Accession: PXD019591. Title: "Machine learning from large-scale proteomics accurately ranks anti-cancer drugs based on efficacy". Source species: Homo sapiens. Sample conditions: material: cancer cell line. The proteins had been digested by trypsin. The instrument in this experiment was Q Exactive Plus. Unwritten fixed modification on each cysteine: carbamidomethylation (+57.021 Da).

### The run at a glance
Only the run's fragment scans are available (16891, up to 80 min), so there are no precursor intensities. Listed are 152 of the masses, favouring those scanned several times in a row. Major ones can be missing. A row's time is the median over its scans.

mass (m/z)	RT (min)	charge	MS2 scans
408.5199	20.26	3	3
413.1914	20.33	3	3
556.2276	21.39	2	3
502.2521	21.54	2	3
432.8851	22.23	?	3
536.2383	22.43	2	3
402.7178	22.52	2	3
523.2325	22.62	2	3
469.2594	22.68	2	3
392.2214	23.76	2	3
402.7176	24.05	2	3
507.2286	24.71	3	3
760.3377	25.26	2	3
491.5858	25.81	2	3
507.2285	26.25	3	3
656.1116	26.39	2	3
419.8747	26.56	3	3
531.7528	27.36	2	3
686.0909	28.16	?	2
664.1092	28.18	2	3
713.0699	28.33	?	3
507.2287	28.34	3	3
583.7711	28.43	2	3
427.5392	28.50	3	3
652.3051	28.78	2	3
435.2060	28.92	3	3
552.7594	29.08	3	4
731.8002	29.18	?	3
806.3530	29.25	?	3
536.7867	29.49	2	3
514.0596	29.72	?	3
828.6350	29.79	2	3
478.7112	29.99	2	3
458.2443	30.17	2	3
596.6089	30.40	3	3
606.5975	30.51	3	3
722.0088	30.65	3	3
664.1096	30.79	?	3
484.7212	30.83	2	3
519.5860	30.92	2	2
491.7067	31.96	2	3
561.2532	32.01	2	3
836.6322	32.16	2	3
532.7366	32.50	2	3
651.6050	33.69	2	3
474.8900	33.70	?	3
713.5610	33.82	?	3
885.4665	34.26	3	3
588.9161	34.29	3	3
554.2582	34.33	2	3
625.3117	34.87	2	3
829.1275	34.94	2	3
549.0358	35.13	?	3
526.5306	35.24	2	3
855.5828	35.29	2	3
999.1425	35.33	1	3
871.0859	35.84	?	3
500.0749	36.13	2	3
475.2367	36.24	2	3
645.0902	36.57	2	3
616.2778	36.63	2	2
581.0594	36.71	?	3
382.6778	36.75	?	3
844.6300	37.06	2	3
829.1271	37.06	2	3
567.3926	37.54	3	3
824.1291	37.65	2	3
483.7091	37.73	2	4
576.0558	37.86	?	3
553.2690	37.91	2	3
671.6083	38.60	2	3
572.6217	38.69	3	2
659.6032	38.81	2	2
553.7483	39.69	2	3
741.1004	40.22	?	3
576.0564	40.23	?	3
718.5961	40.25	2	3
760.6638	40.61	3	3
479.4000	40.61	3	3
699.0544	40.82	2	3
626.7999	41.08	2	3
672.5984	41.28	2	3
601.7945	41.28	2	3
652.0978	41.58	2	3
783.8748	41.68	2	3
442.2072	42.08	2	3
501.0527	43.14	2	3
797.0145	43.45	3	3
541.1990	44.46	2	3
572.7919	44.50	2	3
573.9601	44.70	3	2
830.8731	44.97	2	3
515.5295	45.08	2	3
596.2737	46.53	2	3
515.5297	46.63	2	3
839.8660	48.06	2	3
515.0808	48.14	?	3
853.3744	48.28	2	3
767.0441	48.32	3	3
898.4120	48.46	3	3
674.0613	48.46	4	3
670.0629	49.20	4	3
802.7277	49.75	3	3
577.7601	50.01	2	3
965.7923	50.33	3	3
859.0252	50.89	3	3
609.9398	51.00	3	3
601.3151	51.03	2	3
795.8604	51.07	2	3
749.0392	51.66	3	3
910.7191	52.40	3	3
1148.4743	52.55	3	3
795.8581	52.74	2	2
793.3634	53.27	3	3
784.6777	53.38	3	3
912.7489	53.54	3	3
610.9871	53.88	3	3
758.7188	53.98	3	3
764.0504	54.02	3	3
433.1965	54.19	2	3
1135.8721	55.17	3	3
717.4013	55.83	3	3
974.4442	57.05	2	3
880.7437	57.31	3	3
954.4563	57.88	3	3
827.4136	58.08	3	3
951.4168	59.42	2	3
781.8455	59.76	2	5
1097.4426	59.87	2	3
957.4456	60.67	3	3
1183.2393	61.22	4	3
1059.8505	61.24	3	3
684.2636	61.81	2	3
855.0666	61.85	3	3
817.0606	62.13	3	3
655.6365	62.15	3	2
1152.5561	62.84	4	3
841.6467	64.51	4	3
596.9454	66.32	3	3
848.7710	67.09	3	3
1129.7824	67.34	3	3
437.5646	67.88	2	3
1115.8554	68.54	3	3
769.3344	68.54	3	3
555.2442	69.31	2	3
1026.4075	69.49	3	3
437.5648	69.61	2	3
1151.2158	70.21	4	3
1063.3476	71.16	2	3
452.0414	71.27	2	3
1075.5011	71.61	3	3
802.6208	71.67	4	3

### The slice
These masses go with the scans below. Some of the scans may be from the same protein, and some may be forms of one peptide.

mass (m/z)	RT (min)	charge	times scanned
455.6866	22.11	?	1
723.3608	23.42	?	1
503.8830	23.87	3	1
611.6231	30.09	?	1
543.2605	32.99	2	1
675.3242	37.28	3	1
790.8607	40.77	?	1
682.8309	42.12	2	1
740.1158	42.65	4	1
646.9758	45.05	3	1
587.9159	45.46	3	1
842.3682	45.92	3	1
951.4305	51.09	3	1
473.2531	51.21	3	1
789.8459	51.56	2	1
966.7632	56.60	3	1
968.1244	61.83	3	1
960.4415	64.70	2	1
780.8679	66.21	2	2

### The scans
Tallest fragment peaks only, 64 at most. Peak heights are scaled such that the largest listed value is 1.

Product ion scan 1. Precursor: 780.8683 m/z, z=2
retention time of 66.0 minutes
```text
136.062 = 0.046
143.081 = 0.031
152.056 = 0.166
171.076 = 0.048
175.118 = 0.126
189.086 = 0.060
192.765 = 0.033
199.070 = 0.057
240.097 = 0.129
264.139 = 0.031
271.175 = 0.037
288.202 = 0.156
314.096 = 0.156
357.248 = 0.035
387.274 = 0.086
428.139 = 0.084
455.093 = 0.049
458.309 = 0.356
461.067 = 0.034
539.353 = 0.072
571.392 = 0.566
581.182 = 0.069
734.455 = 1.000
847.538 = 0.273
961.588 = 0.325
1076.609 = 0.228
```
Best hit: TSS[Phospho]EDNLYLAVLR
Certainty: 0.65
Alternative assignments: TS[Phospho]SEDNLYLAVLR - 0.25; T[Phospho]SSEDNLYLAVLR - 0.05
From: Isoform 4 of Plectin (PLEC, Q15149-4)
Fragment annotation for the first candidate:
y6: 734.455
y5: 571.392
y4: 458.309
y8: 961.588
y7: 847.538
y9: 1076.609
y2: 288.202
y1: 175.118
y3: 387.274
b2: 189.086
b2-H2O: 171.076
y2-NH3: 271.175

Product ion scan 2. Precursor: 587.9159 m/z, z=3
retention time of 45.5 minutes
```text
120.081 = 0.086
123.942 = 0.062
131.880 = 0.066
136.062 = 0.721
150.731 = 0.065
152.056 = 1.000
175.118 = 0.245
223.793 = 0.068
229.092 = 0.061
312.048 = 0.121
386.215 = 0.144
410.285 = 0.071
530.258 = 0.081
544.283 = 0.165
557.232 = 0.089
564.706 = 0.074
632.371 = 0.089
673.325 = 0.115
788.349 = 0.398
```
Best hit: TS[Phospho]SFTEQLDEGTPNR
Certainty: 0.30
Alternative assignments: TSS[Phospho]FTEQLDEGTPNR - 0.25; T[Phospho]SSFTEQLDEGTPNR - 0.15; TSSFT[Phospho]EQLDEGTPNR - 0.15
From: Golgin subfamily A member 4 (GOLGA4, Q13439)
Fragment annotation for the first candidate:
y7: 788.349
y1: 175.118
y5: 544.283
y3: 386.215
y6: 673.325
F immonium: 120.081

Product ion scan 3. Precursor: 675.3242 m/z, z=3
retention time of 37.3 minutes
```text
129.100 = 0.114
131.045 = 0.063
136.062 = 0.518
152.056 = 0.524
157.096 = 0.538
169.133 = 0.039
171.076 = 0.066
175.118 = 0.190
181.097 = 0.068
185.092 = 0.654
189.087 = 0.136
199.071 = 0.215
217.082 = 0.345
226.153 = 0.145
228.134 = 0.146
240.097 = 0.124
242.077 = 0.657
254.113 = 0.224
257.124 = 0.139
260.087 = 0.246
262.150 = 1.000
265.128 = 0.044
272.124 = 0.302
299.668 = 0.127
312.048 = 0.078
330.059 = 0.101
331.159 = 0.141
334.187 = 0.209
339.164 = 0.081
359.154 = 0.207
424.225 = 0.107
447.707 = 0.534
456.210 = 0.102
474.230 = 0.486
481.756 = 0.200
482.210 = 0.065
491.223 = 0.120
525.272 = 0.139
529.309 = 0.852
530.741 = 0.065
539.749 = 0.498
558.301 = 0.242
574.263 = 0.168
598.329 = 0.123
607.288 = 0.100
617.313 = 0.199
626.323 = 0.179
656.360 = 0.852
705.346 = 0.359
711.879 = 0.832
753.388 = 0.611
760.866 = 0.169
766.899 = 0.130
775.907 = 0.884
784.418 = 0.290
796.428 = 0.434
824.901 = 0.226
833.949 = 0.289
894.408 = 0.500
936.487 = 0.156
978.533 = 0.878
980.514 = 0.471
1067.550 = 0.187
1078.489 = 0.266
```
Best hit: [Gln->pyro-Glu]-QSSAVSSALALGPRY[Phospho]PNSR
Certainty: 0.35
Alternative assignments: T[Phospho]HKMNVRSIATSVPSCR - 0.20
From: Isoform 4 of Armadillo repeat-containing protein 5 (ARMC5, Q96C12-4), if the peptide is right
Fragment annotation for the first candidate:
y2: 262.150
b11-H2O: 980.514
b2: 199.071
y1: 175.118
b5: 456.210
a2: 171.076

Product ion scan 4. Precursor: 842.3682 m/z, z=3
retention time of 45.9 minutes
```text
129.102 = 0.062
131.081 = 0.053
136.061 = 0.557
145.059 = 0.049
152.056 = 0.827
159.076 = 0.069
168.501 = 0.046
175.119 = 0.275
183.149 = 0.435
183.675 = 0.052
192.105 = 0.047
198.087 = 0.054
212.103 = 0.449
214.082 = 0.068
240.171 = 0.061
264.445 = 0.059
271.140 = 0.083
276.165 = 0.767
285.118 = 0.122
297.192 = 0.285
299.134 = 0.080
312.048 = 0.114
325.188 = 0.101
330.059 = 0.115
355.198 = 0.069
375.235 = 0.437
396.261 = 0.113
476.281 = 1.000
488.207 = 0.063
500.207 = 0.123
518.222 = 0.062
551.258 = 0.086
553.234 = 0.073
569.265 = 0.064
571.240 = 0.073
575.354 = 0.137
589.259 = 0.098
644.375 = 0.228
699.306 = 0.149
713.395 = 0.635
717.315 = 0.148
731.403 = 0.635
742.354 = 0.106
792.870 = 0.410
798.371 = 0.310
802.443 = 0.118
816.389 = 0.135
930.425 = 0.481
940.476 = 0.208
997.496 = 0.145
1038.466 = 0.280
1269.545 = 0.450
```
Best hit: ASASGSGAQVGGPISS[Phospho]GSSASS[Phospho]VTVTR
Certainty: 0.25
Alternative assignments: ASASGSGAQVGGPIS[Phospho]SGSSASS[Phospho]VTVTR - 0.25; ASASGSGAQVGGPISSGS[Phospho]SASS[Phospho]VTVTR - 0.25; ASASGSGAQVGGPISSGSS[Phospho]ASS[Phospho]VTVTR - 0.20
From: Prelamin-A/C (LMNA, P02545)
Fragment annotation for the first candidate:
y4: 476.281
y2: 276.165
y7-H3PO4: 731.403
b12: 930.425
b3-H2O: 212.103
y3: 375.235
b10-H2O: 798.371
y1: 175.119
y6-H3PO4: 644.375
b9-H2O: 699.306
b9: 717.315
y5: 575.354
b10: 816.389
b7-H2O: 500.207
y8-H3PO4: 802.443
y6: 742.354
int. GGPI: 325.188
b8: 589.259
b4-H2O: 299.134
b8-H2O: 571.240
int. GPIS: 355.198
b2: 159.076
b7: 518.222
a2: 131.081
int. SG: 145.059

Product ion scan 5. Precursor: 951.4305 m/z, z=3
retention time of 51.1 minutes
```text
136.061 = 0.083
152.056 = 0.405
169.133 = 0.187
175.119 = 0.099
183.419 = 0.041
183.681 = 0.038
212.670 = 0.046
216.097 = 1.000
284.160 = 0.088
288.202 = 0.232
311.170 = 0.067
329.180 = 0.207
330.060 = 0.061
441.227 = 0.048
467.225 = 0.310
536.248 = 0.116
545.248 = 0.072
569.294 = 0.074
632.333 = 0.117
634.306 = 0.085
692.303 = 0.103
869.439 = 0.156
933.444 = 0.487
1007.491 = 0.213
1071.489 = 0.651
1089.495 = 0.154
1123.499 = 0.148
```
Best hit: SQLPTLEQDGGTQNPVSS[Phospho]PGM[Oxidation]SQELR
Certainty: 0.75
Alternative assignments: SQLPTLEQDGGTQNPVS[Phospho]SPGM[Oxidation]SQELR - 0.15
From: Transcriptional coactivator YAP1 (YAP1, P46937)
Fragment annotation for the first candidate:
b2: 216.097
y8: 933.444
y8^2: 467.225
y2: 288.202
b3: 329.180
y10-H3PO4: 1089.495
y5: 632.333
y12^2: 692.303
y1: 175.119
int. PVS: 284.160
int. PTLEQ: 569.294
y10-H3PO4^2: 545.248
b3-H2O: 311.170

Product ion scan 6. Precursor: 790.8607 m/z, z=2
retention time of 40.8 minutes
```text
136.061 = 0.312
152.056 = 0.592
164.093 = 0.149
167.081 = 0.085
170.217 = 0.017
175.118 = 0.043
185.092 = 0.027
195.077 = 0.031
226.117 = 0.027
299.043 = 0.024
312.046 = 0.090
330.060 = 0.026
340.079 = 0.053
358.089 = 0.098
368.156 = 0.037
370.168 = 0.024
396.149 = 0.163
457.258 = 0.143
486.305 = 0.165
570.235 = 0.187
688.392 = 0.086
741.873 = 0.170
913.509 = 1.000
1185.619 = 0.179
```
Best hit: MS[Phospho]PSGGAPQTTPTLR
Certainty: 0.90
From: Uncharacterized protein KIAA1671 (KIAA1671, Q9BY89)
Fragment annotation:
y8: 913.509
b7-H3PO4: 570.235
y12: 1185.619
parent-H3PO4^2: 741.873
y4: 486.305
y8^2: 457.258
y6: 688.392
int. PS-H2O: 167.081
y1: 175.118
int. PQ: 226.117
int. PS: 185.092
b2: 299.043
int. PSGGA: 370.168

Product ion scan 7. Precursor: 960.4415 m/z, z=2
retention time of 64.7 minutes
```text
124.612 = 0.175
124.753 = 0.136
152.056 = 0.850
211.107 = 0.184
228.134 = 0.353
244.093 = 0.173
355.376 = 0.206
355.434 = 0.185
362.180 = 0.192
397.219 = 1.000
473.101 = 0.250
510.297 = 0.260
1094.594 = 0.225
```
Best hit: VQDTS[Phospho]NTGLGEDIIHQL
Certainty: 0.55
Alternative assignments: VQDT[Phospho]SNTGLGEDIIHQL - 0.25; VQDTSNT[Phospho]GLGEDIIHQL - 0.10
From: WD repeat-containing protein 75 (WDR75, Q8IWA0)
Fragment annotation for the first candidate:
y3: 397.219
b2: 228.134
y4: 510.297
y10: 1094.594
b2-NH3: 211.107
int. QD: 244.093

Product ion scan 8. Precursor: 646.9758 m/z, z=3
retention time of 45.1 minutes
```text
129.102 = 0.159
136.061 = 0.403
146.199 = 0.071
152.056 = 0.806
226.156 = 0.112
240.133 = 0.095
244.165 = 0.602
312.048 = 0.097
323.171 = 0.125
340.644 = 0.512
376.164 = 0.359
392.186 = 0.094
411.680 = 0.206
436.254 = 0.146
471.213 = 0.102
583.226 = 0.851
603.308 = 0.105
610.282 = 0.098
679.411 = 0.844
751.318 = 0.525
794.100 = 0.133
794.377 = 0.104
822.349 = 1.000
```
Best hit: no reliable match

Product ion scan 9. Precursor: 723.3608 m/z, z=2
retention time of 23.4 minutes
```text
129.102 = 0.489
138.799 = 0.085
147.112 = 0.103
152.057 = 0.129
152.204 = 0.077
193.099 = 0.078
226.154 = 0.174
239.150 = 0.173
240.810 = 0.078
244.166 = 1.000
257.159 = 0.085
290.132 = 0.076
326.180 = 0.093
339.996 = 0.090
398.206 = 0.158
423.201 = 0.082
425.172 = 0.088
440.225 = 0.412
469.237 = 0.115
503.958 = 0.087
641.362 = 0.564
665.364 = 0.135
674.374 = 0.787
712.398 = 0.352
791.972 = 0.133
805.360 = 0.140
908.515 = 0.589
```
Best hit: KQNS[Phospho]PVAPTAQPK
Certainty: 0.99
From: Coiled-coil and C2 domain-containing protein 1A (CC2D1A, Q6P1N0)
Fragment annotation:
y2: 244.166
parent-H3PO4^2: 674.374
y9: 908.515
y6: 641.362
y1-H2O: 129.102
b4-H3PO4: 440.225
y7: 712.398
y2-H2O: 226.154
b2-H2O: 239.150
int. PTAQ: 398.206
b7: 805.360
y1: 147.112
b2: 257.159

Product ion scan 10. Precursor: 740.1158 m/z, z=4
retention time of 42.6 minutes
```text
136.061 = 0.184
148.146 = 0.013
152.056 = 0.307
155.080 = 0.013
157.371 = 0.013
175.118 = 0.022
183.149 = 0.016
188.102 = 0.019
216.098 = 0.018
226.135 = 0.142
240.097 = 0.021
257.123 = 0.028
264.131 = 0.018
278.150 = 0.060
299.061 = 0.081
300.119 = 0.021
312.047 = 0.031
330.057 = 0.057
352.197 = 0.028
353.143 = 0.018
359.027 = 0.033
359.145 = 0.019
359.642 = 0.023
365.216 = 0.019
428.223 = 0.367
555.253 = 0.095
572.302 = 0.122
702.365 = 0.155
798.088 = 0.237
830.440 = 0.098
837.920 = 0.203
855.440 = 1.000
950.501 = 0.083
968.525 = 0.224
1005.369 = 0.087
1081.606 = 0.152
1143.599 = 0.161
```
Best hit: ASET[Phospho]PPPVAQPKPEAPHPGLETTLQER
Certainty: 0.45
Alternative assignments: AS[Phospho]ETPPPVAQPKPEAPHPGLETTLQER - 0.15
From: Coiled-coil and C2 domain-containing protein 1A (CC2D1A, Q6P1N0), if the peptide is right
Fragment annotation for the first candidate:
y22^3: 798.088
y15^2: 837.920
y10: 1143.599
y10^2: 572.302
y23^3: 830.440
y17^2: 950.501
y1: 175.118
int. PPVA: 365.216

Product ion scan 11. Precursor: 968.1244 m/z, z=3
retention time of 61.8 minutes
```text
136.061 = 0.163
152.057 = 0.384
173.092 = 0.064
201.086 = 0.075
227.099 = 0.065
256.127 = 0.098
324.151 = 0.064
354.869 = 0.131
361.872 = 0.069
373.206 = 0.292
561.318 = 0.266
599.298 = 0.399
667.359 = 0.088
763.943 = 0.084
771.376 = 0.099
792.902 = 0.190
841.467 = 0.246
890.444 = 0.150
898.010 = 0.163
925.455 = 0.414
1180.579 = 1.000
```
Best hit: EDSTLALAVGSES[Phospho]PLATPASPSAAPEPEK
Certainty: 0.15
Alternative assignments: EDS[Phospho]TLALAVGSESPLATPASPSAAPEPEK - 0.15; EDSTLALAVGSESPLAT[Phospho]PASPSAAPEPEK - 0.10; EDST[Phospho]LALAVGSESPLATPASPSAAPEPEK - 0.10
From: Uncharacterized protein KIAA1671 (KIAA1671, Q9BY89), if the peptide is right
Fragment annotation for the first candidate:
y12: 1180.579
y9: 925.455
y5: 599.298
y3: 373.206
int. PAS: 256.127
int. AT: 173.092

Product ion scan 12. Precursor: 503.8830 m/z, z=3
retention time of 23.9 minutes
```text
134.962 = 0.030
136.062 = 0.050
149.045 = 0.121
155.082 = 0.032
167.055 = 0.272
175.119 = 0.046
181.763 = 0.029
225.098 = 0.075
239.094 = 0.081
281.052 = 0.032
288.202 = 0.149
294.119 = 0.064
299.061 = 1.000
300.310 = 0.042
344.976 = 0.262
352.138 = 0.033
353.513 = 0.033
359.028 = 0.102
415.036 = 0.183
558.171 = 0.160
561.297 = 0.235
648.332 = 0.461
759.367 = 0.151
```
Best hit: unknown

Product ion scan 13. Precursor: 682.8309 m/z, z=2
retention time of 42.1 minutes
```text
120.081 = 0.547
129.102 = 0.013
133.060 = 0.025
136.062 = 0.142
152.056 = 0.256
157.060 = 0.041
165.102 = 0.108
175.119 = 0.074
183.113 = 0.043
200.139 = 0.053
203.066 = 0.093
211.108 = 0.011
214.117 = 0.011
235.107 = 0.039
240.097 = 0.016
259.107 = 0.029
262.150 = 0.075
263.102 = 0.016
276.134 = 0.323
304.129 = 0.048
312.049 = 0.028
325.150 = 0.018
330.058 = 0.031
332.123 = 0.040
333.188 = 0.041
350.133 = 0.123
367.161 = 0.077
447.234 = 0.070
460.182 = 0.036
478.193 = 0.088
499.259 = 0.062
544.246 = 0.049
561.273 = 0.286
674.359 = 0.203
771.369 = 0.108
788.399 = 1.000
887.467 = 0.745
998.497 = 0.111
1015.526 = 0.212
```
Best hit: SDFQVNLNNASR
Certainty: 0.99
From: Catenin delta-1 (CTNND1, O60716)
Fragment annotation:
y7: 788.399
y8: 887.467
F immonium: 120.081
int. FQ: 276.134
y5: 561.273
y9: 1015.526
y6: 674.359
b3: 350.133
y9-NH3: 998.497
y7-NH3: 771.369
b2: 203.066
b4: 478.193
y2: 262.150
y1: 175.119
y4: 447.234
y9-H2O^2: 499.259
y5-NH3: 544.246
y3: 333.188
b3-H2O: 332.123
int. DF-CO: 235.107
b4-H2O: 460.182
int. DF: 263.102
int. VN: 214.117

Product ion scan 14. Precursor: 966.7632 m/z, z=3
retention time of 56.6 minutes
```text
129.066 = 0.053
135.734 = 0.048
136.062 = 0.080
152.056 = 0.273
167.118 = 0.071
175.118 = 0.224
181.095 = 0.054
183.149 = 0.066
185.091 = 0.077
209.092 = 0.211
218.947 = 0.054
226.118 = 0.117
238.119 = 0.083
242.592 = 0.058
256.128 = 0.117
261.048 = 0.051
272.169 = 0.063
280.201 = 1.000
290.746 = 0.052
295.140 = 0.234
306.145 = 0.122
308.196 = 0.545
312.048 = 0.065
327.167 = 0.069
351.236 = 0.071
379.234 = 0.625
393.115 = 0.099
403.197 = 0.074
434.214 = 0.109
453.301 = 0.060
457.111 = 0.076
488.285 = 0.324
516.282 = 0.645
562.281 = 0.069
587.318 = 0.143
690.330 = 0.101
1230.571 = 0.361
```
Best hit: [Gln->pyro-Glu]-QPPPLAPQS[Phospho]PQGGVM[Oxidation]GGSNSNQQQQMR
Certainty: 0.35
Alternative assignments: [Gln->pyro-Glu]-QPPPLAPQSPQGGVM[Oxidation]GGSNS[Phospho]NQQQQMR - 0.30; [Gln->pyro-Glu]-QPPPLAPQSPQGGVM[Oxidation]GGS[Phospho]NSNQQQQMR - 0.20
From: Transcriptional coactivator YAP1 (YAP1, P46937)
Fragment annotation for the first candidate:
b5: 516.282
int. PPLA: 379.234
int. PPL: 308.196
a5: 488.285
y1: 175.118
b2: 209.092
b6: 587.318
b3: 306.145
y3: 434.214
y5: 690.330
int. PQS[Phospho]: 393.115
b4: 403.197
y4: 562.281
a2: 181.095

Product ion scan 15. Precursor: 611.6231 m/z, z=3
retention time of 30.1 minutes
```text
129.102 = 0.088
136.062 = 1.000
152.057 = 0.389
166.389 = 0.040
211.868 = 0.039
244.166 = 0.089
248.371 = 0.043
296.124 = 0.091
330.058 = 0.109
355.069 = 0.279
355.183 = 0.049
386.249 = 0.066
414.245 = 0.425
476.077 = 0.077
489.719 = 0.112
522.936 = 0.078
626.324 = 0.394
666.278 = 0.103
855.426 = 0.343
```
Best hit: RGSLPDTQPSQGPST[Phospho]PK
Certainty: 0.40
Alternative assignments: RGSLPDTQPSQGPS[Phospho]TPK - 0.35; RGSLPDTQPS[Phospho]QGPSTPK - 0.10
From: Kinesin-like protein KIF18B (KIF18B, Q86Y91)
Fragment annotation for the first candidate:
b4: 414.245
b6: 626.324
b8: 855.426
y9^2: 489.719
y6: 666.278
y2: 244.166
y1-H2O: 129.102
a4: 386.249
b7-H2O^2: 355.183

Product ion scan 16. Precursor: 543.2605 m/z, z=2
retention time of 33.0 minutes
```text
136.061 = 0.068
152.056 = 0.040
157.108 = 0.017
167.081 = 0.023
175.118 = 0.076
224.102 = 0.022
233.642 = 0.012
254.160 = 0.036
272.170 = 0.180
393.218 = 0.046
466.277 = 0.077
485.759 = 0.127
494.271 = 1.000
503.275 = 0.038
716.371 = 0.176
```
Best hit: RDVYLS[Phospho]PR
Certainty: 0.90
From: RNA-binding motif protein, X chromosome (RBMX, P38159) (or a close relative)
Fragment annotation:
parent-H3PO4^2: 494.271
y2: 272.170
b6-H3PO4: 716.371
y1: 175.118
y2-H2O: 254.160
y1-H2O: 157.108

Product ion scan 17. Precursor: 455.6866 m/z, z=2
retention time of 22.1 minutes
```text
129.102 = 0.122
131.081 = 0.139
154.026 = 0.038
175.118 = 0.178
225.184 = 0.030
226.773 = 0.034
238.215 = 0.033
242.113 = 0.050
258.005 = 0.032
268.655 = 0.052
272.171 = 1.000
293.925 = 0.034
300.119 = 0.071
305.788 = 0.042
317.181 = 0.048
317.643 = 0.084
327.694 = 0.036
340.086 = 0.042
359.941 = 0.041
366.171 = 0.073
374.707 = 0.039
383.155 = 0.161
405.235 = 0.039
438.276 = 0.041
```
Best hit: TGT[Phospho]PSDPR
Certainty: 0.75
Alternative assignments: T[Phospho]GTPSDPR - 0.10
From: Catenin delta-1 (CTNND1, O60716)
Fragment annotation for the first candidate:
y2: 272.171
y1: 175.118
a2: 131.081
int. PSD: 300.119
b3-H3PO4: 242.113
b3: 340.086

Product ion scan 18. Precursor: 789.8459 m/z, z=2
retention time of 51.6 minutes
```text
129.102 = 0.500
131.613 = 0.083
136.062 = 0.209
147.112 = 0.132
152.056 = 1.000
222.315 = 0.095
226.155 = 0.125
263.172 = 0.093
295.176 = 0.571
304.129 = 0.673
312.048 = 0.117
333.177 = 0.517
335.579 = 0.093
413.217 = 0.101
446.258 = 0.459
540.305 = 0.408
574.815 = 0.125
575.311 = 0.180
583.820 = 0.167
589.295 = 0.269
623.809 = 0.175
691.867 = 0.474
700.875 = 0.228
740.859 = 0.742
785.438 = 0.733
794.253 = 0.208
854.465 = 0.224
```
Best hit: SFS[Phospho]PKS[Phospho]PLELGEK
Certainty: 0.90
Alternative assignments: S[Phospho]FSPKS[Phospho]PLELGEK - 0.10
From: NGFI-A-binding protein 2 (NAB2, Q15742)
Fragment annotation for the first candidate:
parent-H3PO4^2: 740.859
y7: 785.438
b3-H3PO4: 304.129
y3: 333.177
y1-H2O: 129.102
y4: 446.258
y10-H3PO4^2: 540.305
y10^2: 589.295
y8-H3PO4: 854.465
b6: 794.253
y5: 575.311
y11-H3PO4^2: 623.809
y1: 147.112
int. PK: 226.155

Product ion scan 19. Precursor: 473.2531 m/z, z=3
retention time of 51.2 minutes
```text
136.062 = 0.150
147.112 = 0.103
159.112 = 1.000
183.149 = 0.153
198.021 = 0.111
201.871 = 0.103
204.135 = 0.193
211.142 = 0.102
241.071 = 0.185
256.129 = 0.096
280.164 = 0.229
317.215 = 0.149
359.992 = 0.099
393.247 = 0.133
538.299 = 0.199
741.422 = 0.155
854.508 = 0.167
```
Best hit: SVS[Phospho]PLLSTHVLGK
Certainty: 0.80
Alternative assignments: S[Phospho]VSPLLSTHVLGK - 0.20
From: Myb/SANT-like DNA-binding domain-containing protein 3 (MSANTD3, Q96H12)
Fragment annotation for the first candidate:
y3^2: 159.112
y2: 204.135
y8: 854.508
y7: 741.422
int. PL-CO: 183.149
y3: 317.215
y1: 147.112
int. PL: 211.142
b3-H3PO4: 256.129

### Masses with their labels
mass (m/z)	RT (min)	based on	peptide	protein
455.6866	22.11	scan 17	TGT[Phospho]PSDPR (site uncertain)	CTNND1
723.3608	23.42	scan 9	KQNS[Phospho]PVAPTAQPK	CC2D1A
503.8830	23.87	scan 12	unknown	-
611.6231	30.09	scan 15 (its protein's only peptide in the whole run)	RGSLPDTQPSQGPST[Phospho]PK (site uncertain)	KIF18B (rests on one peptide)
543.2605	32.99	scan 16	RDVYLS[Phospho]PR	RBMX (or a close relative)
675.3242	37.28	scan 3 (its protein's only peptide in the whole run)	[Gln->pyro-Glu]-QSSAVSSALALGPRY[Phospho]PNSR (only a guess)	ARMC5, if the peptide is right (rests on one peptide)
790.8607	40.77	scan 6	MS[Phospho]PSGGAPQTTPTLR	KIAA1671
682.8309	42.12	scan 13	SDFQVNLNNASR	CTNND1
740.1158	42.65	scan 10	ASET[Phospho]PPPVAQPKPEAPHPGLETTLQER (only a guess)	CC2D1A, if the peptide is right
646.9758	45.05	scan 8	unknown	-
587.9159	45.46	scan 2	TS[Phospho]SFTEQLDEGTPNR (site uncertain)	GOLGA4
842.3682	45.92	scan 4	ASASGSGAQVGGPISS[Phospho]GSSASS[Phospho]VTVTR (site uncertain)	LMNA
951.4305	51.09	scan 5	SQLPTLEQDGGTQNPVSS[Phospho]PGM[Oxidation]SQELR (site uncertain)	YAP1
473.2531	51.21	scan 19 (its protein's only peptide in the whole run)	SVS[Phospho]PLLSTHVLGK (site uncertain)	MSANTD3 (rests on one peptide)
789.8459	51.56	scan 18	SFS[Phospho]PKS[Phospho]PLELGEK (site uncertain)	NAB2
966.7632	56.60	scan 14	[Gln->pyro-Glu]-QPPPLAPQS[Phospho]PQGGVM[Oxidation]GGSNSNQQQQMR (site uncertain)	YAP1
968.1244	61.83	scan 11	EDSTLALAVGSES[Phospho]PLATPASPSAAPEPEK (only a guess)	KIAA1671, if the peptide is right
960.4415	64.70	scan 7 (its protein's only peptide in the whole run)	VQDTS[Phospho]NTGLGEDIIHQL (site uncertain)	WDR75 (rests on one peptide)
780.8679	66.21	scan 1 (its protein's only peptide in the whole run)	TSS[Phospho]EDNLYLAVLR (site uncertain)	PLEC (rests on one peptide)

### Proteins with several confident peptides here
- Scans 5 and 14: 2 peptides of Transcriptional coactivator YAP1 (YAP1, P46937). These scans cover residues 281-307 and 350-375 of its 504 residues.
- Scans 13 and 17: 2 peptides of Catenin delta-1 (CTNND1, O60716). These scans cover residues 308-315 and 847-858 of its 968 residues.